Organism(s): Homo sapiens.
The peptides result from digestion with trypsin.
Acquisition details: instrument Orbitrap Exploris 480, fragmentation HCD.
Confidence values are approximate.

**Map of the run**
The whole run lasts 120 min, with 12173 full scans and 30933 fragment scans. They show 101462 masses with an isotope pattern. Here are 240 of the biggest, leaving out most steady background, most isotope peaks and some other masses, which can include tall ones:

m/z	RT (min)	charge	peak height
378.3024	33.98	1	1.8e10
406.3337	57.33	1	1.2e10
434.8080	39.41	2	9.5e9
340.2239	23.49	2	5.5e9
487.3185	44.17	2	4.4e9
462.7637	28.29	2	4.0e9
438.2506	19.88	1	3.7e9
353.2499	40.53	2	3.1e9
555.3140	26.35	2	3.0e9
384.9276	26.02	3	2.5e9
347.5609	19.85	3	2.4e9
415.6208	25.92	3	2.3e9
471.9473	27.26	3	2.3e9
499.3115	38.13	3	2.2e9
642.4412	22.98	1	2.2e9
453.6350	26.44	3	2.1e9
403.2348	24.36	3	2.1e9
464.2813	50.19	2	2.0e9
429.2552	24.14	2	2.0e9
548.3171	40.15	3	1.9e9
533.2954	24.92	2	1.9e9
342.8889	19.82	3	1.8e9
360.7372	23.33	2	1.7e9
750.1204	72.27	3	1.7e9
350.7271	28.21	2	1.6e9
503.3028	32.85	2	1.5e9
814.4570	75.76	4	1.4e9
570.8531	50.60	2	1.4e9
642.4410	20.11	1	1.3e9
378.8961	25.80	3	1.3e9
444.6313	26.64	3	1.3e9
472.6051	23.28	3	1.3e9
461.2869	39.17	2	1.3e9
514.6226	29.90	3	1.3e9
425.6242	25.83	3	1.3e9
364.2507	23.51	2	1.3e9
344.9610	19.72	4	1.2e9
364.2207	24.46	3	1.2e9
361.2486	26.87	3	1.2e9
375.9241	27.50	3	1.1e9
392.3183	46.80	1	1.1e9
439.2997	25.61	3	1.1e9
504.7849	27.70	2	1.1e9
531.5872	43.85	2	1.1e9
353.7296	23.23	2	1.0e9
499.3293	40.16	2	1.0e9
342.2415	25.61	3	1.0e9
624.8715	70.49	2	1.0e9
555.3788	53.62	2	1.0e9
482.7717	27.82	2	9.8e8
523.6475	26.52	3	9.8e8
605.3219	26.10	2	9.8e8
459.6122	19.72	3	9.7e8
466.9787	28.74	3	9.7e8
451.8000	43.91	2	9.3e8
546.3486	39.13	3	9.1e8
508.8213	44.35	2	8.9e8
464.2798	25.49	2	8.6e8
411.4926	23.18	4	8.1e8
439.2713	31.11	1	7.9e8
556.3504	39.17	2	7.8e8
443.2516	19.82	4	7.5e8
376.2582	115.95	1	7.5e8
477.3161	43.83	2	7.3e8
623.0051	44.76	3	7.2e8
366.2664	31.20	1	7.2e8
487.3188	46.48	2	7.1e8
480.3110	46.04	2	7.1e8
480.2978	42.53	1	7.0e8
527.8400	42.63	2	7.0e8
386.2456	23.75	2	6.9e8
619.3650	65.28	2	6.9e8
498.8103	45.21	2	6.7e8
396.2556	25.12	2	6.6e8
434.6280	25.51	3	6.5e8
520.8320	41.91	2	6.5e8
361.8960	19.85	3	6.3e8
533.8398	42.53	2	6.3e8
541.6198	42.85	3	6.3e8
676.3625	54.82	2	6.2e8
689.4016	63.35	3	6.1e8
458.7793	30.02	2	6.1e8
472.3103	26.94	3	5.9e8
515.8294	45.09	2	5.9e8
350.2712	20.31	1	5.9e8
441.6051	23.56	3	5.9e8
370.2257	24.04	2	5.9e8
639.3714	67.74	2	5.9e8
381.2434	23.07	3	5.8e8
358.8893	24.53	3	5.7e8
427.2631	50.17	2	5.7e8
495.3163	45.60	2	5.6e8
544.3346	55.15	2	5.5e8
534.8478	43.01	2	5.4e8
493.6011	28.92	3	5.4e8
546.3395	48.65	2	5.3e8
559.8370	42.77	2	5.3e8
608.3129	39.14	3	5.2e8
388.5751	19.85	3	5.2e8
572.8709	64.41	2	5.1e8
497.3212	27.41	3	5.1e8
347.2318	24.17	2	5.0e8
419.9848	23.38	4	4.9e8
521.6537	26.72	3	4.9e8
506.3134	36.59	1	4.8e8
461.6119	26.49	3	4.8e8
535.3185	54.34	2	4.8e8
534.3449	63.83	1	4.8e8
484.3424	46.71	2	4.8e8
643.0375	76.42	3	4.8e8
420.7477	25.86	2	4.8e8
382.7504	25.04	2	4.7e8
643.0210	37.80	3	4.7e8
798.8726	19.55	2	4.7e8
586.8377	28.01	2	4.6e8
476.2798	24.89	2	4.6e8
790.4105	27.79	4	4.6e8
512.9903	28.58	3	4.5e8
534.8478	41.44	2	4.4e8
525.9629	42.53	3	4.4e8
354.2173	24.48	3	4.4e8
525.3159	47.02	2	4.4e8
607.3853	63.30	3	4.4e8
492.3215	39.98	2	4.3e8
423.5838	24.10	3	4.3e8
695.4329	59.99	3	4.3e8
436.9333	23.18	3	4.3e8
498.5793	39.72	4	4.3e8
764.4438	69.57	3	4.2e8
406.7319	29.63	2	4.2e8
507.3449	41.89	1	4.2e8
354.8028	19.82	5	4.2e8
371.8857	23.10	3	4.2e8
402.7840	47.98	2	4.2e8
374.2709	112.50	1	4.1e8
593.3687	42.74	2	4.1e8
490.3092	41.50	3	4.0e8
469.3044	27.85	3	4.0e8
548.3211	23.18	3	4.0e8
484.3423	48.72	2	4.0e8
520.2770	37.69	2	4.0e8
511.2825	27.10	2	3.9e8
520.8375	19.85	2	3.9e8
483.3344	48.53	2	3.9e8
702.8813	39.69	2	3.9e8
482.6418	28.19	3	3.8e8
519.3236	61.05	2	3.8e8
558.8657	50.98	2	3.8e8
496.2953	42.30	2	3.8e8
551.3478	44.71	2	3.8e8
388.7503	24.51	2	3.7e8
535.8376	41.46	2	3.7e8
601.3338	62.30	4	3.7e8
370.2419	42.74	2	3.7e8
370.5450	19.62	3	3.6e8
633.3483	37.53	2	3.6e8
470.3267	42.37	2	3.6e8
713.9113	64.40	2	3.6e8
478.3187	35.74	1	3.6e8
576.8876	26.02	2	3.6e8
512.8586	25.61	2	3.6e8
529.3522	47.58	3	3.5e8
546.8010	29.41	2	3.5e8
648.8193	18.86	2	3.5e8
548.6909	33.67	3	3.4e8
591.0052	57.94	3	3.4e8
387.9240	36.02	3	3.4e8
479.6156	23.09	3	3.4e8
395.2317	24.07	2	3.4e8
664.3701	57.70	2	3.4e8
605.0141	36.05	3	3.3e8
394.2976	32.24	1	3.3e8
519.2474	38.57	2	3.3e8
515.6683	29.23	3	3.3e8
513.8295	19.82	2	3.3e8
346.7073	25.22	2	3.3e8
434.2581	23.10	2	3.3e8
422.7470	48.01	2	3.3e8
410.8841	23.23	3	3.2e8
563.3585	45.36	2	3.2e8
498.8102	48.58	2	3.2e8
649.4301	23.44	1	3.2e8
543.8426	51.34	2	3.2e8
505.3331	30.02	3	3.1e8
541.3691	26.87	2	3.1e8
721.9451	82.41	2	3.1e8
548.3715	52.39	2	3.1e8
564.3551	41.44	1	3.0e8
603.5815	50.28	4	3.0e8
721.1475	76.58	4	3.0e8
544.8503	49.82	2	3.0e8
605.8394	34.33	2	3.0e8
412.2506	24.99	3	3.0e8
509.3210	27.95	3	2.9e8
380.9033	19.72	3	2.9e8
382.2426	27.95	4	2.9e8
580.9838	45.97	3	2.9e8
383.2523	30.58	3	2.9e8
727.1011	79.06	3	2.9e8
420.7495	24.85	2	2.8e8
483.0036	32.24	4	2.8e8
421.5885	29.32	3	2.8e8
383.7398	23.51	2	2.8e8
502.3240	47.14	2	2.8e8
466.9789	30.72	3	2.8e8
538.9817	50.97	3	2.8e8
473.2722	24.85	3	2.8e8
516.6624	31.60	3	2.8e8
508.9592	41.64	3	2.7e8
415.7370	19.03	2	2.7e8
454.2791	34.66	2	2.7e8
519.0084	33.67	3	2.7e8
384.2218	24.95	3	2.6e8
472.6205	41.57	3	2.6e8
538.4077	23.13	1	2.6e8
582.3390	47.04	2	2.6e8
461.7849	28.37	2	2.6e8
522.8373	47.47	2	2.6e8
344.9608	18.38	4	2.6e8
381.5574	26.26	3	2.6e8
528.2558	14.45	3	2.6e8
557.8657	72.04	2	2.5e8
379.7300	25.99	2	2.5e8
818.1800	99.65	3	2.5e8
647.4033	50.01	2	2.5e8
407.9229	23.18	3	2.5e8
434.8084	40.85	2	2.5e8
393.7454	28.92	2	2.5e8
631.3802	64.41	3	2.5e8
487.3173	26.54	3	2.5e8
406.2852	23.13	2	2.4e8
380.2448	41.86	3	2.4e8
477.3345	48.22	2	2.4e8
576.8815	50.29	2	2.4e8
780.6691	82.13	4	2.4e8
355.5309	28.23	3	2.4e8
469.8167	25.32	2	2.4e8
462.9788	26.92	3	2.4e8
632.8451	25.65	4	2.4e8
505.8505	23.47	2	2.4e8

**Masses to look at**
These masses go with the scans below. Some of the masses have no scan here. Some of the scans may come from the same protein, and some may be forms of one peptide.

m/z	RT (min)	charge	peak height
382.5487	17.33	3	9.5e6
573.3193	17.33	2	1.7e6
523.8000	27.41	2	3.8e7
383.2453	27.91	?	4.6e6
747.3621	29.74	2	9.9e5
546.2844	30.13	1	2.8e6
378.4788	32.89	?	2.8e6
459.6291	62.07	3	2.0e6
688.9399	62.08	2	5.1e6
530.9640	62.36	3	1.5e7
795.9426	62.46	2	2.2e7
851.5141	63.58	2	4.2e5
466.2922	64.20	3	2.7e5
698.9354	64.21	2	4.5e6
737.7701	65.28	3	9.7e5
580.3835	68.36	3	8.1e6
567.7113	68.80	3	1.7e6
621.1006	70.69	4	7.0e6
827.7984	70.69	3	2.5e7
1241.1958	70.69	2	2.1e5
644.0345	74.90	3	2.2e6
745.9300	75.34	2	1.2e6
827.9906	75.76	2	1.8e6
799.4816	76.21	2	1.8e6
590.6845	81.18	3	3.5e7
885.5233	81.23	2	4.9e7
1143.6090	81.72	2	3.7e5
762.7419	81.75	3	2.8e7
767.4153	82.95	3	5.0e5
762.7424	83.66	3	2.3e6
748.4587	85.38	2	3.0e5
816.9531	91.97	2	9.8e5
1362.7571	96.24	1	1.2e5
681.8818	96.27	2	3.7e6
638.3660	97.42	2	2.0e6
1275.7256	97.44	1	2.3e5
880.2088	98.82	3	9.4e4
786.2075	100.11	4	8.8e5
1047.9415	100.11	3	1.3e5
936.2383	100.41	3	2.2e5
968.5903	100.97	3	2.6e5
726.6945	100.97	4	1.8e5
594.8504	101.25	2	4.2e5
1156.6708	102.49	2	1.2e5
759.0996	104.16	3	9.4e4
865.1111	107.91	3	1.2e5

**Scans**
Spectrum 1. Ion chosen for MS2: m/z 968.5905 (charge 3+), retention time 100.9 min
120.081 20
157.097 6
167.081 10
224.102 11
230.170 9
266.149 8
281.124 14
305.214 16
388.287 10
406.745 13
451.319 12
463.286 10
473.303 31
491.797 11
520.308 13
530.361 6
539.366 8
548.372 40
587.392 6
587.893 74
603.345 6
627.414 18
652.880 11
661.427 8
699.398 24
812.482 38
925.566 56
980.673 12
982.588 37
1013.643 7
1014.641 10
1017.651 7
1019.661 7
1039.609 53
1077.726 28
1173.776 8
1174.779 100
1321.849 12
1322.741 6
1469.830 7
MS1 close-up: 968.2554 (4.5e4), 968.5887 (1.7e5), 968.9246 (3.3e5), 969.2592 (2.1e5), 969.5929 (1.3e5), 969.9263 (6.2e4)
Top candidate: [+304.2071]-PAPELLGGPSVFLFPPK[+304.2071]PK[+304.2071]
Assignment confidence: secure, 99%
Close rivals: none
Protein: Immunoglobulin gamma-1 heavy chain (P0DOX5) (or a close relative)
Fragment assignments:
120.08	Imm-F
305.21	tag ion
451.32	y1
473.30	b2
530.36	y2-H2O
539.37	y4^2
548.37	y2
587.89	y5^2
627.41	internal PPK[+304.2071]
661.43	y6^2
699.40	b4
812.48	b5
925.57	b6
980.67	y3
982.59	b7
1039.61	b8
1077.73	y4
1174.78	y5
1321.85	y6
1469.83	b12

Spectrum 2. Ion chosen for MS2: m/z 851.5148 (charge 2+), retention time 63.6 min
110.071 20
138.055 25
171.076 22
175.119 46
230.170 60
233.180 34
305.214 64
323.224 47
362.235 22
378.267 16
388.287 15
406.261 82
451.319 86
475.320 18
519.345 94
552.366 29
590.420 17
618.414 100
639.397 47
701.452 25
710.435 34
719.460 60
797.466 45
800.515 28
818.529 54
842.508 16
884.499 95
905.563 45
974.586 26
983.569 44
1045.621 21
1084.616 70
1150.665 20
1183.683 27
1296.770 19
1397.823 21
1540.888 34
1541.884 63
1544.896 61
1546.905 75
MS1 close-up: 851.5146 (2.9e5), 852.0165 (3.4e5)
Top candidate: [+304.2071]-TLVTVSSASTK[+304.2071]
Assignment confidence: secure, 99%
Close rivals: none
Protein: Immunoglobulin gamma-1 heavy chain (P0DOX5)
Fragment assignments:
305.21	tag ion
378.27	a1
406.26	b1
451.32	y1
519.35	b2
552.37	y2
590.42	a3
618.41	b3
639.40	y3
701.45	b4-H2O
710.44	y4
719.46	b4
797.47	y5
800.52	b5-H2O
818.53	b5
842.51	precursor-H2O^2
884.50	y6
905.56	b6
974.59	b7-H2O
983.57	y7
1045.62	b8-H2O
1084.62	y8
1150.67	b9
1183.68	y9
1296.77	y10

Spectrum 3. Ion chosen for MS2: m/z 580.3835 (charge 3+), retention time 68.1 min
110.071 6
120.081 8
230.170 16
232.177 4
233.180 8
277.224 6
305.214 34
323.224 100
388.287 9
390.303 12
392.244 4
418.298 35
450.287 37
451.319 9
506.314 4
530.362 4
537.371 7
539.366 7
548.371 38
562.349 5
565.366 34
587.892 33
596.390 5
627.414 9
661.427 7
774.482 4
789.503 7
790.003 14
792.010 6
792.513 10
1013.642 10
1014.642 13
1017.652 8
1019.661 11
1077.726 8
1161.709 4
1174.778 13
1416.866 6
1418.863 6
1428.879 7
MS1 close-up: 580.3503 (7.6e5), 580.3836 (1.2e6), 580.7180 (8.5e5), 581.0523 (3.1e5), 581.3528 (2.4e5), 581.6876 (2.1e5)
Against scan 1, the neutral mass is about 1164.62 Da lighter. Shared peaks include scan 1's y1, y2, y4, y4^2, y5, y5^2 and y6^2.
Top candidate: [+304.2071]-LFPPK[+304.2071]PK[+304.2071]
Assignment confidence: favoured, 70%
Close rivals: [+304.2071]-IFPPK[+304.2071]PK[+304.2071], outside chance, 30%
These differ only by I and L, which have the same mass.
Protein: Immunoglobulin gamma-1 heavy chain (P0DOX5) (or a close relative)
Fragment assignments for the first candidate:
120.08	Imm-F
305.21	tag ion
390.30	a1
418.30	b1
451.32	y1
530.36	y2-H2O
537.37	a2
539.37	y4^2
548.37	y2
565.37	b2
587.89	y5^2
596.39	b5^2
627.41	internal PPK[+304.2071]
661.43	y6^2
774.48	internal FPPK[+304.2071]
1077.73	y4
1174.78	y5

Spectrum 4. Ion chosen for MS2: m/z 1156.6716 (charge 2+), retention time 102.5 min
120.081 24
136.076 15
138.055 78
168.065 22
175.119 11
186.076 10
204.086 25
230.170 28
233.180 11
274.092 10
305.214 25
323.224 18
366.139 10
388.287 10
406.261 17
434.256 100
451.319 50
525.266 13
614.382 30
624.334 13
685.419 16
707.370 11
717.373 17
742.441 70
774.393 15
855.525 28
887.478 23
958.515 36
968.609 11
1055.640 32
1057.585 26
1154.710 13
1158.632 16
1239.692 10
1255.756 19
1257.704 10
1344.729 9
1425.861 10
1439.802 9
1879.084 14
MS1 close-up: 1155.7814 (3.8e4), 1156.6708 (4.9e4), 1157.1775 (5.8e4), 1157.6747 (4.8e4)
Top candidate: [+304.2071]-EPGEGLAVTVSLIGAYK[+304.2071]
Assignment confidence: secure, 99%
Close rivals: none
Protein: Procollagen C-endopeptidase enhancer 1 (PCOLCE, Q15113)
Fragment assignments:
136.08	Imm-Y
305.21	tag ion
406.26	a1
434.26	b1
451.32	y1
525.27	internal PGEGLA
614.38	y2
685.42	y3
717.37	b4
742.44	y4
774.39	b5
855.53	y5
887.48	b6
958.52	b7
968.61	y6
1055.64	y7
1057.59	b8
1154.71	y8
1158.63	b9
1239.69	b10-H2O
1255.76	y9
1257.70	b10
1344.73	b11
1425.86	y11
1439.80	b12-H2O
1879.08	y16

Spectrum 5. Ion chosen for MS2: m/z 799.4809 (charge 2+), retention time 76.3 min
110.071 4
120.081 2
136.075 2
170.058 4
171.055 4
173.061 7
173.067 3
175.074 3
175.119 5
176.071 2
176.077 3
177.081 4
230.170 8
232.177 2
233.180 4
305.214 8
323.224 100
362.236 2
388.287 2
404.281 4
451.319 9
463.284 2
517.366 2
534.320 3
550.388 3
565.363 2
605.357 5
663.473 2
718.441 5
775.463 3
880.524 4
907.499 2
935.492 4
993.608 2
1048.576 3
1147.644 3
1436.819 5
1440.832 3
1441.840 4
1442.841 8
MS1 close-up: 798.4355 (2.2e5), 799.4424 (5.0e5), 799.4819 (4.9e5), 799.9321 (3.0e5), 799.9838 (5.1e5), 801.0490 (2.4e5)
Top candidate: [+304.2071]-GTAALGC[+57.0215]LVK[+304.2071]
Assignment confidence: secure, 99%
Close rivals: none
Protein: Immunoglobulin gamma-1 heavy chain (P0DOX5) (or a close relative)
Fragment assignments:
305.21	tag ion
362.24	b1
451.32	y1
463.28	b2
534.32	b3
550.39	y2
605.36	b4
663.47	y3
718.44	b5
775.46	b6
880.52	y5
907.50	a7
935.49	b7
993.61	y6
1048.58	b8
1147.64	b9

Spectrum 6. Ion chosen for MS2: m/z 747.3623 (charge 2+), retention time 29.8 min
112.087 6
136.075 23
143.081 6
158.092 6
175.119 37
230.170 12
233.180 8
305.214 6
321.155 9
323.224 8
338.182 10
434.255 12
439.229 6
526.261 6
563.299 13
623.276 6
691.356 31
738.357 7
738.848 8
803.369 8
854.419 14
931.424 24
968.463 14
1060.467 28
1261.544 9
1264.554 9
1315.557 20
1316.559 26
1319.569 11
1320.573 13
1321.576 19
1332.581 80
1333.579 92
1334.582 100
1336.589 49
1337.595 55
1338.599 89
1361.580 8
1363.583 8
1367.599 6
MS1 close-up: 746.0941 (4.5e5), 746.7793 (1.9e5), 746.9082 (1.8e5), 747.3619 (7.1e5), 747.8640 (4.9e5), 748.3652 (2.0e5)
Top candidate: [+304.2071]-EEQYNSTYR
Assignment confidence: secure, 99%
Close rivals: none
Protein: Immunoglobulin gamma-1 heavy chain (P0DOX5) (or a close relative)
Fragment assignments:
112.09	Imm-R-NH3
136.08	Imm-Y
158.09	y1-NH3
175.12	y1
305.21	tag ion
321.16	y2-NH3
338.18	y2
434.26	b1
439.23	y3
526.26	y4
563.30	b2
623.28	y5-NH3
691.36	b3
738.36	precursor-H2O^2
738.85	precursor-NH3^2
803.37	y6
854.42	b4
931.42	y7
968.46	b5
1060.47	y8

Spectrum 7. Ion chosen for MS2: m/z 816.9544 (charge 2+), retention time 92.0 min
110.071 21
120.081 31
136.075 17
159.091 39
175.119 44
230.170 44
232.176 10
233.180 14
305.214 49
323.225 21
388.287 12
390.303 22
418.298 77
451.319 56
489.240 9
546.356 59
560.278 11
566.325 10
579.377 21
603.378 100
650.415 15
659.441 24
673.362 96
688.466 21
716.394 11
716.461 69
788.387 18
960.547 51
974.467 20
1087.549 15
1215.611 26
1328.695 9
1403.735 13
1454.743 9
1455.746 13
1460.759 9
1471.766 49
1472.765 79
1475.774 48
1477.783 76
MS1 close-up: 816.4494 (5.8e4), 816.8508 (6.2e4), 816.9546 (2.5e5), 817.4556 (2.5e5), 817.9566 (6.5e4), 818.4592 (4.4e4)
Top candidate: [+304.2071]-LQLWDIAGQER
Assignment confidence: secure, 99%
Close rivals: none
Protein: Ras-related protein Rab-32 (RAB32, Q13637) (or a close relative)
Fragment assignments:
159.09	Imm-W
175.12	y1
305.21	tag ion
390.30	a1
418.30	b1
489.24	y4
546.36	b2
560.28	y5
659.44	b3
673.36	y6
788.39	y7
960.55	b5
974.47	y8
1087.55	y9
1215.61	y10

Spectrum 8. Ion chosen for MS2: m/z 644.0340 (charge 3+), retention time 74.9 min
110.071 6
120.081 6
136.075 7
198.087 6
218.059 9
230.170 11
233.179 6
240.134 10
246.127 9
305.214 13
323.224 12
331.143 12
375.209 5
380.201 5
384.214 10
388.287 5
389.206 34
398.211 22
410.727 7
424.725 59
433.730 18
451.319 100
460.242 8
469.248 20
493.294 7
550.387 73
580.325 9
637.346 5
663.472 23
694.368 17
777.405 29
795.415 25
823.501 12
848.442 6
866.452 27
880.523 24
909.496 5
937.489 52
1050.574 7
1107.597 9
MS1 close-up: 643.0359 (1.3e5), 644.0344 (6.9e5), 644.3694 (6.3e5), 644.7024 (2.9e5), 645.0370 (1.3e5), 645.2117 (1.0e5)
Relative to scan 5, the neutral mass is about 332.13 Da heavier. Recurring here: scan 5's y1, y2, y3 and y5. Moved by the same mass: that scan's b1 to 694.37 (b5 here), b2 to 795.42 (b6 here), b3 to 866.45 (b7 here), b4 to 937.49 (b8 here), b5 to 1050.57 (b9 here).
Top candidate: [+304.2071]-STSGGTAALGC[+57.0215]LVK[+304.2071]
Assignment confidence: secure, 99%
Close rivals: none
Protein: Immunoglobulin gamma-1 heavy chain (P0DOX5) (or a close relative)
Fragment assignments:
218.06	internal GC[+57.0215]
305.21	tag ion
331.14	internal LGC[+57.0215]
451.32	y1
493.29	b2
550.39	y2
580.33	b3
637.35	b4
663.47	y3
694.37	b5
777.41	b6-H2O
795.42	b6
823.50	y4
848.44	b7-H2O
866.45	b7
880.52	y5
909.50	a8
937.49	b8
1050.57	b9
1107.60	b10

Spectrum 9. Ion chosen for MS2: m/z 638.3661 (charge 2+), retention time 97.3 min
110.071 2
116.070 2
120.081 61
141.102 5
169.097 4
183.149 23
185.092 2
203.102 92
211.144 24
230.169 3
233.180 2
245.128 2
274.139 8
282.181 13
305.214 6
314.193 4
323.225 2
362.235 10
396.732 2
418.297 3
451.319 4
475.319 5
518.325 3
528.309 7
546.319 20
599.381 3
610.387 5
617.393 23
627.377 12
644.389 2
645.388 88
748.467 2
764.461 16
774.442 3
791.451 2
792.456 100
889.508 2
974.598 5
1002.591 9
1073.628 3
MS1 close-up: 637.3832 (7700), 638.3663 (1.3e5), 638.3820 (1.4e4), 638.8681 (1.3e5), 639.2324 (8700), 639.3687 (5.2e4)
Top candidate: [+304.2071]-GPSVFPLAPS
Assignment confidence: secure, 99%
Close rivals: none
Protein: Immunoglobulin gamma-1 heavy chain (P0DOX5) (or a close relative)
Fragment assignments:
120.08	Imm-F
141.10	internal AP-CO
169.10	internal AP
183.15	internal PL-CO
185.09	y2-H2O
203.10	y2
211.14	internal PL
245.13	internal FP
274.14	y3
282.18	internal PLA
305.21	tag ion
362.24	b1
518.33	a3
528.31	b3-H2O
546.32	b3
617.39	a4
627.38	b4-H2O
645.39	b4
764.46	a5
774.44	b5-H2O
792.46	b5
889.51	b6
974.60	a7
1002.59	b7
1073.63	b8

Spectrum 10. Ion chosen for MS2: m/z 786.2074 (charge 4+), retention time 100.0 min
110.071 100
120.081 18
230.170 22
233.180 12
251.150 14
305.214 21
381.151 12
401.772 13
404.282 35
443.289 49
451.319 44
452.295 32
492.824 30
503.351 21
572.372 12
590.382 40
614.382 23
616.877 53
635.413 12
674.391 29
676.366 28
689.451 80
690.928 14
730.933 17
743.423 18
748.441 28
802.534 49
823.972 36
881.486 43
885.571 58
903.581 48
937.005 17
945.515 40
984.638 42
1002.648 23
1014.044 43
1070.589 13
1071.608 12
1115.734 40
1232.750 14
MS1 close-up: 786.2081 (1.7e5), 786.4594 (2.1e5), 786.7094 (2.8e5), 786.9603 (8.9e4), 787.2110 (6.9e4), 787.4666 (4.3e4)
Top candidate: [+304.2071]-VVSVLTVLHQDWLN[+0.9840]GK[+304.2071]EYK[+304.2071]
Assignment confidence: secure, 99%
Close rivals: none
Protein: Immunoglobulin gamma-1 heavy chain (P0DOX5) (or a close relative)
Fragment assignments:
110.07	Imm-H
251.15	internal LH
305.21	tag ion
381.15	internal HQD
404.28	b1
451.32	y1
503.35	b2
572.37	b3-H2O
590.38	b3
614.38	y2
616.88	y5^2
674.39	y6^2
676.37	y11^3
689.45	b4
690.93	b10^2
730.93	y7^2
743.42	y3
748.44	b11^2
802.53	b5
823.97	y8^2
881.49	y9^2
885.57	b6-H2O
903.58	b6
937.01	y10-NH3^2
945.52	y10^2
984.64	b7-H2O
1002.65	b7
1014.04	y11^2
1070.59	y12^2
1115.73	b8
1232.75	y5

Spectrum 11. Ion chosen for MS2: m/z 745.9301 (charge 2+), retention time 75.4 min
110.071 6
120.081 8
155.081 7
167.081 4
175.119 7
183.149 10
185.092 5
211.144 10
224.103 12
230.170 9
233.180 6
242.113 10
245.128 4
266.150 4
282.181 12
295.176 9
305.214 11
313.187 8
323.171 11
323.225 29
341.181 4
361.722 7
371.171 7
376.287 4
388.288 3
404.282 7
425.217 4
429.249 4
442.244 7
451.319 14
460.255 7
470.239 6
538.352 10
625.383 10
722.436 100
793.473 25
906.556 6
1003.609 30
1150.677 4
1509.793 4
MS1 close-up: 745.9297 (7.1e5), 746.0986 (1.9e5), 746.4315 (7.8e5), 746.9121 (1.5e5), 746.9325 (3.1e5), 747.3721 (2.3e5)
Top candidate: GPSVFPLAPSSK[+304.2071]
Assignment confidence: secure, 99%
Close rivals: none
Protein: Immunoglobulin gamma-1 heavy chain (P0DOX5) (or a close relative)
Fragment assignments:
120.08	Imm-F
155.08	b2
167.08	internal PS-H2O
183.15	internal PL-CO
185.09	internal PS
211.14	internal PL
224.10	b3-H2O
242.11	b3
245.13	internal FP
282.18	internal PLA
305.21	tag ion
313.19	a4
323.17	b4-H2O
341.18	b4
429.25	internal FPLA
451.32	y1
470.24	b5-H2O
538.35	y2
625.38	y3
722.44	y4
793.47	y5
906.56	y6
1003.61	y7
1150.68	y8

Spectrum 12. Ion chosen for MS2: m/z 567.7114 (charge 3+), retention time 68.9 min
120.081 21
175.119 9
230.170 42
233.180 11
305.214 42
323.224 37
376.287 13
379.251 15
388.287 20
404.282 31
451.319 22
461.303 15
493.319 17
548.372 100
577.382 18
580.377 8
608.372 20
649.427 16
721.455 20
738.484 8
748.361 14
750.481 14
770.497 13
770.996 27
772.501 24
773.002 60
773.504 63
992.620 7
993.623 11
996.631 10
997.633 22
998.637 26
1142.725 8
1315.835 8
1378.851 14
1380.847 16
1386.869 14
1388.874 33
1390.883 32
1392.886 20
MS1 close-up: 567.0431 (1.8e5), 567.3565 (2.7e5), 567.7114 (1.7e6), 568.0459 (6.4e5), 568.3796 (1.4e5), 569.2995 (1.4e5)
Top candidate: [+304.2071]-VGFLK[+304.2071]PK[+304.2071]
Assignment confidence: secure, 99%
Close rivals: none
Protein: Serine protease 23 (PRSS23, O95084)
Fragment assignments:
120.08	Imm-F
305.21	tag ion
376.29	a1
404.28	b1
451.32	y1
461.30	b2
548.37	y2
577.38	b5^2
580.38	a3
608.37	b3
649.43	y6^2
721.46	b4
750.48	internal GFLK[+304.2071]

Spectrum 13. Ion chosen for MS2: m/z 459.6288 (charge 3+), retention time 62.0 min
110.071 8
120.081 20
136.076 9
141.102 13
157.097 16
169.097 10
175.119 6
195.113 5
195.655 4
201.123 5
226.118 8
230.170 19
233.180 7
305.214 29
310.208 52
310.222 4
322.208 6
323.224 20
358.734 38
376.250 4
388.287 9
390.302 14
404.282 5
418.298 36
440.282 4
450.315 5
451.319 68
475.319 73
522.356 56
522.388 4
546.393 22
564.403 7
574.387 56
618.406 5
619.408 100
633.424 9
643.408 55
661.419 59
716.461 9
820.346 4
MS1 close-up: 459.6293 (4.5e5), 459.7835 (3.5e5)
Top candidate: [+304.2071]-IGVSPPAK[+304.2071]
Assignment confidence: secure, 99%
Close rivals: none
Protein: Serine protease 23 (PRSS23, O95084)
Fragment assignments:
141.10	internal PA-CO
157.10	internal GV
169.10	internal PA
195.11	internal PP
305.21	tag ion
310.21	y3^2
358.73	y4^2
390.30	a1
418.30	b1
451.32	y1
475.32	b2
522.36	y2
546.39	a3
574.39	b3
619.41	y3
633.42	a4
643.41	b4-H2O
661.42	b4
716.46	y4

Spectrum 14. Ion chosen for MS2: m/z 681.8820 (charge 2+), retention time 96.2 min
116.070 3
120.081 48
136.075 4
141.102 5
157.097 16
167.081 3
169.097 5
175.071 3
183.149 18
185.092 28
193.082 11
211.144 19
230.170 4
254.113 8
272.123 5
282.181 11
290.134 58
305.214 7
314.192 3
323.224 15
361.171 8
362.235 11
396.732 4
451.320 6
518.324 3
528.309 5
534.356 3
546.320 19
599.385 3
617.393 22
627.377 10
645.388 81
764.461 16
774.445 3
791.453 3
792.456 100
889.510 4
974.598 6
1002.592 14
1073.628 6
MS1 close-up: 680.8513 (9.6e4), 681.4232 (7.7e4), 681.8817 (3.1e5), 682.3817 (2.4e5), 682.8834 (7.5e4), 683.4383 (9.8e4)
Compared with scan 9, the neutral mass is about 87.03 Da heavier. Recurring here: that scan's b1, b3, b4, b5, b6, b7 and b8. Shifted by that mass: that scan's y2 to 290.13 (y3 here), y3 to 361.17 (y4 here).
Top candidate: [+304.2071]-GPSVFPLAPSS
Assignment confidence: secure, 99%
Close rivals: none
Protein: Immunoglobulin gamma-1 heavy chain (P0DOX5) (or a close relative)
Fragment assignments:
120.08	Imm-F
141.10	internal AP-CO
157.10	internal PS-CO
167.08	internal PS-H2O
169.10	internal AP
175.07	y2-H2O
183.15	internal PL-CO
185.09	internal PS
193.08	y2
211.14	internal PL
272.12	y3-H2O
282.18	internal PLA
290.13	y3
305.21	tag ion
361.17	y4
362.24	b1
518.32	a3
528.31	b3-H2O
546.32	b3
617.39	a4
627.38	b4-H2O
645.39	b4
764.46	a5
774.45	b5-H2O
792.46	b5
889.51	b6
974.60	a7
1002.59	b7
1073.63	b8

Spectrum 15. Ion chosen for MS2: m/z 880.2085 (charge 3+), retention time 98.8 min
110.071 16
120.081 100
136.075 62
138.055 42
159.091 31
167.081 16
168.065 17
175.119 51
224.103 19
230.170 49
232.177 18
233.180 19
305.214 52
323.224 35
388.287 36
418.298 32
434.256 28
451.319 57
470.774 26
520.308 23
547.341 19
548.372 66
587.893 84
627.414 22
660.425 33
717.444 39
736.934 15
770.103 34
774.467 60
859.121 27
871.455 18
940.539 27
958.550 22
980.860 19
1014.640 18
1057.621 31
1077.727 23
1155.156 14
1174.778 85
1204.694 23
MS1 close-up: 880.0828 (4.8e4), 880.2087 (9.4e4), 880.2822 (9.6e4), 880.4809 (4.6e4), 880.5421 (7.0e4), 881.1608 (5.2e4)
Relative to scan 1, the neutral mass is about 265.15 Da lighter. Recurring here: scan 1's y1, y2, y4, y5 and y5^2. Shifted by that mass: that scan's b4 to 434.26 (b1 here), b5 to 547.34 (b2 here), b6 to 660.43 (b3 here), b7 to 717.44 (b4 here), b8 to 774.47 (b5 here).
Top candidate: [+304.2071]-ELLGGPSVFLFPPK[+304.2071]PK[+304.2071]
Assignment confidence: favoured, 70%
Close rivals: [+304.2071]-ELLGGPSVFIFPPK[+304.2071]PK[+304.2071], outside chance, 30%
These differ only by I and L, which have the same mass.
Protein: Immunoglobulin gamma-1 heavy chain (P0DOX5) (or a close relative)
Fragment assignments for the first candidate:
120.08	Imm-F
305.21	tag ion
434.26	b1
451.32	y1
547.34	b2
548.37	y2
587.89	y5^2
627.41	internal PPK[+304.2071]
660.43	b3
717.44	b4
774.47	b5
940.54	b7-H2O
958.55	b7
1057.62	b8
1077.73	y4
1174.78	y5
1204.69	b9

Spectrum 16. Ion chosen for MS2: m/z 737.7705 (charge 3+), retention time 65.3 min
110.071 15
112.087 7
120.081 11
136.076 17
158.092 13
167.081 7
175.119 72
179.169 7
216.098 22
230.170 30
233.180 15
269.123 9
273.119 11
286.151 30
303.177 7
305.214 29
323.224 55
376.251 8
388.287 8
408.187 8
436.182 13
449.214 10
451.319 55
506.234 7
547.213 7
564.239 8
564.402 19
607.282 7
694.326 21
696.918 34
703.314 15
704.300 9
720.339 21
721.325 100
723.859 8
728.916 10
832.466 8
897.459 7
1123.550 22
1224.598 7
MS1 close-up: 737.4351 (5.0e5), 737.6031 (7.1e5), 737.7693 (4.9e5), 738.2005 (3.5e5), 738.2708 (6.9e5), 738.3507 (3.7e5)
Top candidate: unknown

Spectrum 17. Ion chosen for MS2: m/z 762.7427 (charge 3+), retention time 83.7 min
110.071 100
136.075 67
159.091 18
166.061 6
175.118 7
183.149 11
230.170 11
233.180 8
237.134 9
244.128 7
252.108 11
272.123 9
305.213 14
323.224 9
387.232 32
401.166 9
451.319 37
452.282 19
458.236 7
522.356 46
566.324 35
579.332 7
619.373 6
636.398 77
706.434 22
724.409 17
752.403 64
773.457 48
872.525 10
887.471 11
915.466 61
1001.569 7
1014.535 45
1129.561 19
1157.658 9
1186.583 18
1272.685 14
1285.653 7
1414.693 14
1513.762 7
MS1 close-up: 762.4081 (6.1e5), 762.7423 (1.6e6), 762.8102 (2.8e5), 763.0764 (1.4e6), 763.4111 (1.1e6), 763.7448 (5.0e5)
Top candidate: [+304.2071]-FNWYVDGVEVHNAK[+304.2071]
Assignment confidence: secure, 99%
Close rivals: none
Protein: Immunoglobulin gamma-1 heavy chain (P0DOX5) (or a close relative)
Fragment assignments:
110.07	Imm-H
136.08	Imm-Y
159.09	Imm-W
237.13	internal VH
252.11	internal HN
272.12	internal VDG
305.21	tag ion
387.23	y4^2
401.17	internal DGVE
451.32	y1
452.28	b1
522.36	y2
566.32	b2
579.33	y8^2
619.37	y3-NH3
636.40	y3
724.41	a3
752.40	b3
773.46	y4
872.53	y5
887.47	a4
915.47	b4
1001.57	y6
1014.54	b5
1129.56	b6
1157.66	y8
1186.58	b7
1272.69	y9
1285.65	b8
1414.69	b9
1513.76	b10

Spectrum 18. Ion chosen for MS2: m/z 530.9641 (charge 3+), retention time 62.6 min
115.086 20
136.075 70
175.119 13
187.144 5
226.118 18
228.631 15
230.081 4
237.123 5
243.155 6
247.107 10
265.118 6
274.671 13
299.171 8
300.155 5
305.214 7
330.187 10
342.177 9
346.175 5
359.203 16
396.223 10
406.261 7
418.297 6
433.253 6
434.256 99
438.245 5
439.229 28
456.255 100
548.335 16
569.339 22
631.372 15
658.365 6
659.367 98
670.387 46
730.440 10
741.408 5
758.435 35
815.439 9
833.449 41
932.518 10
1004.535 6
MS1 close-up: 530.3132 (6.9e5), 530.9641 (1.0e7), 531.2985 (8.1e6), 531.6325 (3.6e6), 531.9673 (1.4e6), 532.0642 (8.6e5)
Top candidate: [+304.2071]-EPQVYTLPPSR
Assignment confidence: secure, 99%
Close rivals: none
Protein: Immunoglobulin gamma-1 heavy chain (P0DOX5) (or a close relative)
Fragment assignments:
136.08	Imm-Y
175.12	y1
226.12	internal PQ
228.63	y4^2
237.12	internal YT-CO
247.11	internal YT-H2O
265.12	internal YT
305.21	tag ion
342.18	y3-NH3
359.20	y3
406.26	a1
434.26	b1
438.25	y4-H2O
439.23	y4-NH3
456.26	y4
569.34	y5
631.37	a3
659.37	b3
670.39	y6
730.44	a4
741.41	b4-NH3
758.44	b4
815.44	y7-H2O
833.45	y7
932.52	y8
1004.54	b6-H2O

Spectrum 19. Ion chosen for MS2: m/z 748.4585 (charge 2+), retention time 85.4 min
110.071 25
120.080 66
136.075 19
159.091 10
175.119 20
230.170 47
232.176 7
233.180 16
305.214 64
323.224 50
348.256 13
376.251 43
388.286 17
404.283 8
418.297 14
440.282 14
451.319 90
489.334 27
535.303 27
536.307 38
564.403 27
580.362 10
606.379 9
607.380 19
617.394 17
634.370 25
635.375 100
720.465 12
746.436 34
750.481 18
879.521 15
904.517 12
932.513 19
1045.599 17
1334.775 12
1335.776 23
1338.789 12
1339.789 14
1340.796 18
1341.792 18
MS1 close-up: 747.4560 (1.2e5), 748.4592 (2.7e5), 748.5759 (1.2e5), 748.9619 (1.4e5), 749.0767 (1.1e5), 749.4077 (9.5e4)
Top candidate: [+304.2071]-AIQEWLK[+304.2071]
Assignment confidence: secure, 99%
Close rivals: none
Protein: Triokinase/FMN cyclase (TKFC, Q3LXA3)
Fragment assignments:
159.09	Imm-W
305.21	tag ion
348.26	a1
376.25	b1
451.32	y1
489.33	b2
564.40	y2
617.39	b3
746.44	b4
750.48	y3
879.52	y4
904.52	a5
932.51	b5
1045.60	b6

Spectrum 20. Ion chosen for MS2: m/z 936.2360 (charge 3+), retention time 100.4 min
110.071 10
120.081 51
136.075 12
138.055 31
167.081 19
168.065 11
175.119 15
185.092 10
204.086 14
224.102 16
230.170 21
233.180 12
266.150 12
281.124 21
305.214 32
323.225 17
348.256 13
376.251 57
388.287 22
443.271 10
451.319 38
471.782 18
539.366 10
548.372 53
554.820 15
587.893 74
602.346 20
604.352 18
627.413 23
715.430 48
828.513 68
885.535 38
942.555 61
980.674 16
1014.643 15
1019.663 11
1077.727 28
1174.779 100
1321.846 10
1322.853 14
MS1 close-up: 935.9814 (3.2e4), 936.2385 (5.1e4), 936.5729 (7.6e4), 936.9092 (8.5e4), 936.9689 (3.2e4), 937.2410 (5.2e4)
Relative to scan 1, this peptide measures about 97.06 Da lighter. Shared peaks include that scan's y1, y2, y3, y4, y4^2, y5, y5^2 and y6. Moved by the same mass: scan 1's b4 to 602.35 (b3 here), b5 to 715.43 (b4 here), b6 to 828.51 (b5 here), b7 to 885.54 (b6 here), b8 to 942.56 (b7 here).
Top candidate: [+304.2071]-APELLGGPSVFLFPPK[+304.2071]PK[+304.2071]
Assignment confidence: secure, 99%
Close rivals: none
Protein: Immunoglobulin gamma-1 heavy chain (P0DOX5) (or a close relative)
Fragment assignments:
120.08	Imm-F
167.08	internal PS-H2O
185.09	internal PS
305.21	tag ion
348.26	a1
376.25	b1
451.32	y1
539.37	y4^2
548.37	y2
587.89	y5^2
602.35	b3
627.41	internal PPK[+304.2071]
715.43	b4
828.51	b5
885.54	b6
942.56	b7
980.67	y3
1077.73	y4
1174.78	y5
1321.85	y6
1322.85	y6 isotope

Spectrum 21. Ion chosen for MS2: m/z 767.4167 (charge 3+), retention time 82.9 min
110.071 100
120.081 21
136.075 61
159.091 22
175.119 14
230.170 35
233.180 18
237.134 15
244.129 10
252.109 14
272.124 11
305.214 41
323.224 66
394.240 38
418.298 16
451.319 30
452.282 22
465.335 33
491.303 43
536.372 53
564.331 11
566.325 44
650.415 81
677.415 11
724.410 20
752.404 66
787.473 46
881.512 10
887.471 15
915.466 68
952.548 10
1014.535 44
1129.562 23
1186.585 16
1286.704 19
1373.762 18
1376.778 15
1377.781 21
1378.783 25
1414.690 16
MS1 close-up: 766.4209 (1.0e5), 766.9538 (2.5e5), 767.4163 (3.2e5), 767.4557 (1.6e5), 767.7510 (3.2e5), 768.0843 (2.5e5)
Top candidate: no peptide assigned

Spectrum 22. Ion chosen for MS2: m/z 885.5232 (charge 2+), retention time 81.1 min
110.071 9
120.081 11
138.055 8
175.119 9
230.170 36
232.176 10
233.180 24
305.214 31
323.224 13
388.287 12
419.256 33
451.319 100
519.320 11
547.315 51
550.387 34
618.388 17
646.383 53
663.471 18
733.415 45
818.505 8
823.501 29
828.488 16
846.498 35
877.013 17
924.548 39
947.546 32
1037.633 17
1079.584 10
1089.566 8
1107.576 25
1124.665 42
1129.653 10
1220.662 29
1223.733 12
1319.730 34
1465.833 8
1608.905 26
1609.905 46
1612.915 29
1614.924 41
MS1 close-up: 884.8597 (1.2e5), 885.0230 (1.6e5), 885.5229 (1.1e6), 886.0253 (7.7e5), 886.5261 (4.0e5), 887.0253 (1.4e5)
Top candidate: [+304.2071]-NQVSLTC[+57.0215]LVK[+304.2071]
Assignment confidence: secure, 99%
Close rivals: none
Protein: Immunoglobulin gamma-1 heavy chain (P0DOX5) (or a close relative)
Fragment assignments:
305.21	tag ion
419.26	b1
451.32	y1
519.32	y6^2
547.32	b2
550.39	y2
618.39	a3
646.38	b3
663.47	y3
733.42	b4
818.51	a5
823.50	y4
828.49	b5-H2O
846.50	b5
877.01	precursor-NH3^2
924.55	y5
947.55	b6
1037.63	y6
1079.58	a7
1089.57	b7-H2O
1107.58	b7
1124.67	y7
1220.66	b8
1223.73	y8
1319.73	b9

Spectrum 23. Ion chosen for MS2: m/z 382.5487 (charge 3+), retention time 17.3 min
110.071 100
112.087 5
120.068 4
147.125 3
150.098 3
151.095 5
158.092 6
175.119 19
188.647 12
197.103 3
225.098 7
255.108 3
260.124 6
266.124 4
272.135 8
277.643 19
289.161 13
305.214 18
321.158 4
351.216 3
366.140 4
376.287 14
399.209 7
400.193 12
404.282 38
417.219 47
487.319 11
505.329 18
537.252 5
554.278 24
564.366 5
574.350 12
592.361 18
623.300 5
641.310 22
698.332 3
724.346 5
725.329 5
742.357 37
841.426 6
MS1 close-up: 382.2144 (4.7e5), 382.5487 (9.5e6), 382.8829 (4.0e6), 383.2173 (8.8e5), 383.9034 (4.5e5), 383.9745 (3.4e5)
Top candidate: [+304.2071]-VTSHQNR
Assignment confidence: secure, 99%
Close rivals: none
Protein: Ubiquitin-like modifier-activating enzyme 1 (UBA1, P22314)
Fragment assignments:
110.07	Imm-H
112.09	Imm-R-NH3
158.09	y1-NH3
175.12	y1
197.10	internal SH-CO
225.10	internal SH
266.12	internal HQ
272.14	y2-NH3
277.64	y4^2
289.16	y2
305.21	tag ion
321.16	y5^2
376.29	a1
399.21	y3-H2O
400.19	y3-NH3
404.28	b1
417.22	y3
487.32	b2-H2O
505.33	b2
537.25	y4-NH3
554.28	y4
564.37	a3
574.35	b3-H2O
592.36	b3
623.30	y5-H2O
641.31	y5
724.35	y6-H2O
725.33	y6-NH3
742.36	y6

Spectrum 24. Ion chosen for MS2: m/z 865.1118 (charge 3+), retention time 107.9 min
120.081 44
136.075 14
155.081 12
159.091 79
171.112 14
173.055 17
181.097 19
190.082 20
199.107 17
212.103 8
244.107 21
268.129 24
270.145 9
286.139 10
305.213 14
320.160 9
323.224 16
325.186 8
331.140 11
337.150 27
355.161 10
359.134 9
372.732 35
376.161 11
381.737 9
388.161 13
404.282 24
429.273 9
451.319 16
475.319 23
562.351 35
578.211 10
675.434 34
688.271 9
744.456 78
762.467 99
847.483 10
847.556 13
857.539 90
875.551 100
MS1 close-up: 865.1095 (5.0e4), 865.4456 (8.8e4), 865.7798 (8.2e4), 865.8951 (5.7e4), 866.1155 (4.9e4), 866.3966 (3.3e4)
Top candidate: unassigned

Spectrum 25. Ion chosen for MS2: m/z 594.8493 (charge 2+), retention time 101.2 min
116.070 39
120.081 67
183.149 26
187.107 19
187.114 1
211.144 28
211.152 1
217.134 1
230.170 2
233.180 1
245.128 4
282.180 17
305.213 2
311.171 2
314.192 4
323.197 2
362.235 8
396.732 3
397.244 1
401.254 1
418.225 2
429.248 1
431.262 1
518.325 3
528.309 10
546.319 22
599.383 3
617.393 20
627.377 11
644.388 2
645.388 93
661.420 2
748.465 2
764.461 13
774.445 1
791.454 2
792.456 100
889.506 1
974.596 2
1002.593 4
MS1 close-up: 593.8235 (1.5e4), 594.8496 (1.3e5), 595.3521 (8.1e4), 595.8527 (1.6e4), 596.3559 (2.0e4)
Compared with scan 9, the neutral mass is about 87.03 Da lighter. Recurring here: that scan's b1, b3, b4, b5, b6 and b7. Moved by the same mass: that scan's y2 to 116.07 (y1 here), y3 to 187.11 (y2 here).
Top candidate: [+304.2071]-GPSVFPLAP
Assignment confidence: secure, 99%
Close rivals: none
Protein: Immunoglobulin gamma-1 heavy chain (P0DOX5) (or a close relative)
Fragment assignments:
116.07	y1
120.08	Imm-F
183.15	internal PL-CO
187.11	y2
211.14	internal PL
217.13	internal FP-CO
245.13	internal FP
282.18	y3-H2O
305.21	tag ion
362.24	b1
397.24	y4
429.25	internal FPLA
518.33	a3
528.31	b3-H2O
546.32	b3
617.39	a4
627.38	b4-H2O
645.39	b4
764.46	a5
774.45	b5-H2O
792.46	b5
889.51	b6
974.60	a7
1002.59	b7

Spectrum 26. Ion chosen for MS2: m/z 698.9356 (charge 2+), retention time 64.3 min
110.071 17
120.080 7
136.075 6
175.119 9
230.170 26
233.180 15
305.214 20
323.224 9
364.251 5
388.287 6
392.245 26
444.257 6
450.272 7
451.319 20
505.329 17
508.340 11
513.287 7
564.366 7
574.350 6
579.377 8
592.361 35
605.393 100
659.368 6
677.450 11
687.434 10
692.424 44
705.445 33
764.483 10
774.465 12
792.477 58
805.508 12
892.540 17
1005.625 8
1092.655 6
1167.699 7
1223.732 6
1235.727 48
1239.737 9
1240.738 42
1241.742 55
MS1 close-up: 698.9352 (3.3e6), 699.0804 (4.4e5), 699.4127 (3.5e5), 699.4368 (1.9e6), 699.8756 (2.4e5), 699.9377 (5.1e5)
Top candidate: [+304.2071]-SLSLSPGK[+304.2071]
Assignment confidence: secure, 99%
Close rivals: none
Protein: Immunoglobulin gamma-1 heavy chain (P0DOX5)
Fragment assignments:
305.21	tag ion
364.25	a1
392.25	b1
451.32	y1
505.33	b2
508.34	y2
564.37	a3
574.35	b3-H2O
592.36	b3
605.39	y3
677.45	a4
687.43	b4-H2O
692.42	y4
705.45	b4
764.48	a5
774.47	b5-H2O
792.48	b5
805.51	y5
892.54	y6
1005.63	y7

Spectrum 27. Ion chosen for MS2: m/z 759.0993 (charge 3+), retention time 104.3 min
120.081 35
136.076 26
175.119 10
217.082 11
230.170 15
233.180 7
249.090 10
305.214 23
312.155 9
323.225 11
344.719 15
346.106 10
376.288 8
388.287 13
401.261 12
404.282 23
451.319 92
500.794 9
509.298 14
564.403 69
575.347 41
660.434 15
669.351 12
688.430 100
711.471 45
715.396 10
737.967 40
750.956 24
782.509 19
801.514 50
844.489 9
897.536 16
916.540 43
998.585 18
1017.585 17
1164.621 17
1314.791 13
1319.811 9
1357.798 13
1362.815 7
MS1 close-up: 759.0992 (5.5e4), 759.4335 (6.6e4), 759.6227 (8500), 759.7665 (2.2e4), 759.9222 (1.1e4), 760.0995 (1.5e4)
Top candidate: [+304.2071]-VGNIIDTM[+15.9949]ITDAFLK[+304.2071]
Assignment confidence: secure, 99%
Close rivals: none
Protein: Deoxynucleoside triphosphate triphosphohydrolase SAMHD1 (SAMHD1, Q9Y3Z3)
Fragment assignments:
120.08	Imm-F
217.08	internal DT
249.09	internal TM[+15.9949]
305.21	tag ion
376.29	a1
404.28	b1
451.32	y1
564.40	y2
575.35	b3
660.43	a4
688.43	b4
711.47	y3
782.51	y4
801.51	b5
897.54	y5
916.54	b6
998.59	y6
1017.59	b7
1164.62	b8

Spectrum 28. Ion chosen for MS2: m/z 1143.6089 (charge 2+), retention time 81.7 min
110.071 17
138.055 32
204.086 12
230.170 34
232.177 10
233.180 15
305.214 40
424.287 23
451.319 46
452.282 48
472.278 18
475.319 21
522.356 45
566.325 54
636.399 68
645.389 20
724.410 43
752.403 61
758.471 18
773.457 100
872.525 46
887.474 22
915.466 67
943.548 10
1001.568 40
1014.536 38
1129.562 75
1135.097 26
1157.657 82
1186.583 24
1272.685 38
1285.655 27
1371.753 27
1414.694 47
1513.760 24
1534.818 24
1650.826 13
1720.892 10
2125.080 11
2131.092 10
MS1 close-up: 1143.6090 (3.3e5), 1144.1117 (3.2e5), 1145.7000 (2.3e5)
The same neutral mass as scan 17, at another charge, but 2 min earlier. The peaks in common include scan 17's y1, y2, y3, y4, y5, y6, y8 and y9.
Top candidate: [+304.2071]-FNWYVDGVEVHNAK[+304.2071]
Assignment confidence: secure, 99%
Close rivals: none
Protein: Immunoglobulin gamma-1 heavy chain (P0DOX5) (or a close relative)
Fragment assignments:
110.07	Imm-H
305.21	tag ion
424.29	a1
451.32	y1
452.28	b1
522.36	y2
566.33	b2
636.40	y3
724.41	a3
752.40	b3
773.46	y4
872.53	y5
887.47	a4
915.47	b4
1001.57	y6
1014.54	b5
1129.56	b6
1135.10	precursor-NH3^2
1157.66	y8
1186.58	b7
1272.69	y9
1285.66	b8
1371.75	y10
1414.69	b9
1513.76	b10
1534.82	y11
1650.83	b11
1720.89	y12

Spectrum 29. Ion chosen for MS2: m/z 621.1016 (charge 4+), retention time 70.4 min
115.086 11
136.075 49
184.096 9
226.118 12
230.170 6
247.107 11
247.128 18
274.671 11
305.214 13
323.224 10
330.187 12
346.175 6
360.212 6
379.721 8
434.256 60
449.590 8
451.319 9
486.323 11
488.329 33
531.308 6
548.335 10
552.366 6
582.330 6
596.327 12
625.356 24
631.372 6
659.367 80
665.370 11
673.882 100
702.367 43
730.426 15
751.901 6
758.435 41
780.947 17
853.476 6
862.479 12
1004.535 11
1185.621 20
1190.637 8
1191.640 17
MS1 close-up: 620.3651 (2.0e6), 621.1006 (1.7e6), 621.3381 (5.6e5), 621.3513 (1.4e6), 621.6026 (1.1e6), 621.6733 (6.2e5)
Against scan 18, the neutral mass is about 890.51 Da heavier. The peaks in common include that scan's b1, b3 and b4. Moved by the same mass, divided by the ion's charge: scan 18's y4^2 to 673.88 (y9^2 here).
Top candidate: [+304.2071]-EPQVYTLPPSRDELTK[+304.2071]
Assignment confidence: secure, 99%
Close rivals: none
Protein: Immunoglobulin gamma-1 heavy chain (P0DOX5) (or a close relative)
Fragment assignments:
136.08	Imm-Y
226.12	internal PQ
305.21	tag ion
434.26	b1
449.59	y9^3
451.32	y1
531.31	b2
552.37	y2
625.36	y8^2
631.37	a3
659.37	b3
665.37	y9-NH3^2
673.88	y9^2
730.43	y10^2
758.44	b4
780.95	y11^2
853.48	y12-H2O^2
862.48	y12^2
1004.54	b6-H2O

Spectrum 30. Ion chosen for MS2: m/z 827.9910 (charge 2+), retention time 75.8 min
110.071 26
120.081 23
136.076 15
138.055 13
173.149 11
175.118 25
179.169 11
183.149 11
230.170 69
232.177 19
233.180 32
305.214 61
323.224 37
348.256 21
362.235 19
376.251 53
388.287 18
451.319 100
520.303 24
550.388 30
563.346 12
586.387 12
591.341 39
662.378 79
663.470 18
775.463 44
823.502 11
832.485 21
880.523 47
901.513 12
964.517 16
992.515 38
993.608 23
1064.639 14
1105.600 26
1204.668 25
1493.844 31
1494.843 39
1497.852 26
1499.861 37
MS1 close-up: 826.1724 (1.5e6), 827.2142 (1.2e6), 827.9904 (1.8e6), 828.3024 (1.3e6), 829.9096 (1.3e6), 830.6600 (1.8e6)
Compared with scan 5, the neutral mass is about 57.02 Da heavier. Recurring here: that scan's b1, y1, y2, y3, y5 and y6. Moved by the same mass: scan 5's b2 to 520.30 (b3 here), b3 to 591.34 (b4 here), b4 to 662.38 (b5 here), b5 to 775.46 (b6 here), b6 to 832.49 (b7 here).
Top candidate: [+304.2071]-GGTAALGC[+57.0215]LVK[+304.2071]
Assignment confidence: secure, 99%
Close rivals: none
Protein: Immunoglobulin gamma-1 heavy chain (P0DOX5) (or a close relative)
Fragment assignments:
305.21	tag ion
362.24	b1
451.32	y1
520.30	b3
550.39	y2
563.35	a4
591.34	b4
662.38	b5
663.47	y3
775.46	b6
823.50	y4
832.49	b7
880.52	y5
964.52	a8
992.52	b8
993.61	y6
1064.64	y7
1105.60	b9
1204.67	b10

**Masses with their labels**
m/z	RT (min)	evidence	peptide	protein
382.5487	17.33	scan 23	[+304.2071]-VTSHQNR	UBA1
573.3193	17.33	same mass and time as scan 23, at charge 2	[+304.2071]-VTSHQNR	UBA1
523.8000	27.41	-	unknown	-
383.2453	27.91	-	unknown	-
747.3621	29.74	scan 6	[+304.2071]-EEQYNSTYR	Immunoglobulin gamma-1 heavy chain (P0DOX5) (or a close relative)
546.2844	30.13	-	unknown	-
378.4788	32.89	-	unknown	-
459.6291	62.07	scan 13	[+304.2071]-IGVSPPAK[+304.2071]	PRSS23
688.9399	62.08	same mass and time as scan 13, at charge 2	[+304.2071]-IGVSPPAK[+304.2071]	PRSS23
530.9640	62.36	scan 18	[+304.2071]-EPQVYTLPPSR	Immunoglobulin gamma-1 heavy chain (P0DOX5) (or a close relative)
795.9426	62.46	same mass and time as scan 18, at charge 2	[+304.2071]-EPQVYTLPPSR	Immunoglobulin gamma-1 heavy chain (P0DOX5) (or a close relative)
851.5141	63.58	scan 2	[+304.2071]-TLVTVSSASTK[+304.2071]	Immunoglobulin gamma-1 heavy chain (P0DOX5)
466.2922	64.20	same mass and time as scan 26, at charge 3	[+304.2071]-SLSLSPGK[+304.2071]	Immunoglobulin gamma-1 heavy chain (P0DOX5)
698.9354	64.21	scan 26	[+304.2071]-SLSLSPGK[+304.2071]	Immunoglobulin gamma-1 heavy chain (P0DOX5)
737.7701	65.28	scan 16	unknown	-
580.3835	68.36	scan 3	[+304.2071]-LFPPK[+304.2071]PK[+304.2071] (I or L uncertain)	Immunoglobulin gamma-1 heavy chain (P0DOX5) (or a close relative)
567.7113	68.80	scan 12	[+304.2071]-VGFLK[+304.2071]PK[+304.2071]	PRSS23
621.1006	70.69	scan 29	[+304.2071]-EPQVYTLPPSRDELTK[+304.2071]	Immunoglobulin gamma-1 heavy chain (P0DOX5) (or a close relative)
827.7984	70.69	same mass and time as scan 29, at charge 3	[+304.2071]-EPQVYTLPPSRDELTK[+304.2071]	Immunoglobulin gamma-1 heavy chain (P0DOX5) (or a close relative)
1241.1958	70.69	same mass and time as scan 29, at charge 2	[+304.2071]-EPQVYTLPPSRDELTK[+304.2071]	Immunoglobulin gamma-1 heavy chain (P0DOX5) (or a close relative)
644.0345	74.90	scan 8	[+304.2071]-STSGGTAALGC[+57.0215]LVK[+304.2071]	Immunoglobulin gamma-1 heavy chain (P0DOX5) (or a close relative)
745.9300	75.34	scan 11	GPSVFPLAPSSK[+304.2071]	Immunoglobulin gamma-1 heavy chain (P0DOX5) (or a close relative)
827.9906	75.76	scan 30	[+304.2071]-GGTAALGC[+57.0215]LVK[+304.2071]	Immunoglobulin gamma-1 heavy chain (P0DOX5) (or a close relative)
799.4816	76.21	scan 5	[+304.2071]-GTAALGC[+57.0215]LVK[+304.2071]	Immunoglobulin gamma-1 heavy chain (P0DOX5) (or a close relative)
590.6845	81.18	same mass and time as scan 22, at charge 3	[+304.2071]-NQVSLTC[+57.0215]LVK[+304.2071]	Immunoglobulin gamma-1 heavy chain (P0DOX5) (or a close relative)
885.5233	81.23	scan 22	[+304.2071]-NQVSLTC[+57.0215]LVK[+304.2071]	Immunoglobulin gamma-1 heavy chain (P0DOX5) (or a close relative)
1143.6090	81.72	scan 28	[+304.2071]-FNWYVDGVEVHNAK[+304.2071]	Immunoglobulin gamma-1 heavy chain (P0DOX5) (or a close relative)
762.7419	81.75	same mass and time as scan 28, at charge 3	[+304.2071]-FNWYVDGVEVHNAK[+304.2071]	Immunoglobulin gamma-1 heavy chain (P0DOX5) (or a close relative)
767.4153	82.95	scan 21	unknown	-
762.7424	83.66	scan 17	[+304.2071]-FNWYVDGVEVHNAK[+304.2071]	Immunoglobulin gamma-1 heavy chain (P0DOX5) (or a close relative)
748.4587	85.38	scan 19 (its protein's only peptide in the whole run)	[+304.2071]-AIQEWLK[+304.2071]	TKFC (rests on one peptide)
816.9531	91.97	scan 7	[+304.2071]-LQLWDIAGQER	RAB32 (or a close relative)
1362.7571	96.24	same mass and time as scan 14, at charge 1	[+304.2071]-GPSVFPLAPSS	Immunoglobulin gamma-1 heavy chain (P0DOX5) (or a close relative)
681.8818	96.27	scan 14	[+304.2071]-GPSVFPLAPSS	Immunoglobulin gamma-1 heavy chain (P0DOX5) (or a close relative)
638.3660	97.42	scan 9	[+304.2071]-GPSVFPLAPS	Immunoglobulin gamma-1 heavy chain (P0DOX5) (or a close relative)
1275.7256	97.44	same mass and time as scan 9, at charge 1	[+304.2071]-GPSVFPLAPS	Immunoglobulin gamma-1 heavy chain (P0DOX5) (or a close relative)
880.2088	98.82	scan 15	[+304.2071]-ELLGGPSVFLFPPK[+304.2071]PK[+304.2071] (I or L uncertain)	Immunoglobulin gamma-1 heavy chain (P0DOX5) (or a close relative)
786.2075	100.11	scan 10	[+304.2071]-VVSVLTVLHQDWLN[+0.9840]GK[+304.2071]EYK[+304.2071]	Immunoglobulin gamma-1 heavy chain (P0DOX5) (or a close relative)
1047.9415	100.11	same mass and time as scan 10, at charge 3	[+304.2071]-VVSVLTVLHQDWLN[+0.9840]GK[+304.2071]EYK[+304.2071]	Immunoglobulin gamma-1 heavy chain (P0DOX5) (or a close relative)
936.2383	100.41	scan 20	[+304.2071]-APELLGGPSVFLFPPK[+304.2071]PK[+304.2071]	Immunoglobulin gamma-1 heavy chain (P0DOX5) (or a close relative)
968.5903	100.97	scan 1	[+304.2071]-PAPELLGGPSVFLFPPK[+304.2071]PK[+304.2071]	Immunoglobulin gamma-1 heavy chain (P0DOX5) (or a close relative)
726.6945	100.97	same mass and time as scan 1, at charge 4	[+304.2071]-PAPELLGGPSVFLFPPK[+304.2071]PK[+304.2071]	Immunoglobulin gamma-1 heavy chain (P0DOX5) (or a close relative)
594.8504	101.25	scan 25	[+304.2071]-GPSVFPLAP	Immunoglobulin gamma-1 heavy chain (P0DOX5) (or a close relative)
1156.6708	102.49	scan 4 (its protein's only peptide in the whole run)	[+304.2071]-EPGEGLAVTVSLIGAYK[+304.2071]	PCOLCE (rests on one peptide)
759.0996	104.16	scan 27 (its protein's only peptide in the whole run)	[+304.2071]-VGNIIDTM[+15.9949]ITDAFLK[+304.2071]	SAMHD1 (rests on one peptide)
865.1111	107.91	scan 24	unknown	-

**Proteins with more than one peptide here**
- Scans 1, 2, 3, 5, 6, 8, 9, 10, 11, 14, 15, 17, 18, 20, 22, 25, 26, 28, 29 and 30: 19 peptides of Immunoglobulin gamma-1 heavy chain (P0DOX5). These scans cover residues 113-149, 232-250, 277-290, 295-322, 347-372 and 442-449 of its 449 residues. 17 of the peptides could also come from a close relative.
- Scans 12 and 13: 2 peptides of Serine protease 23 (PRSS23, O95084). These scans cover residues 192-198 and 263-270 of its 383 residues.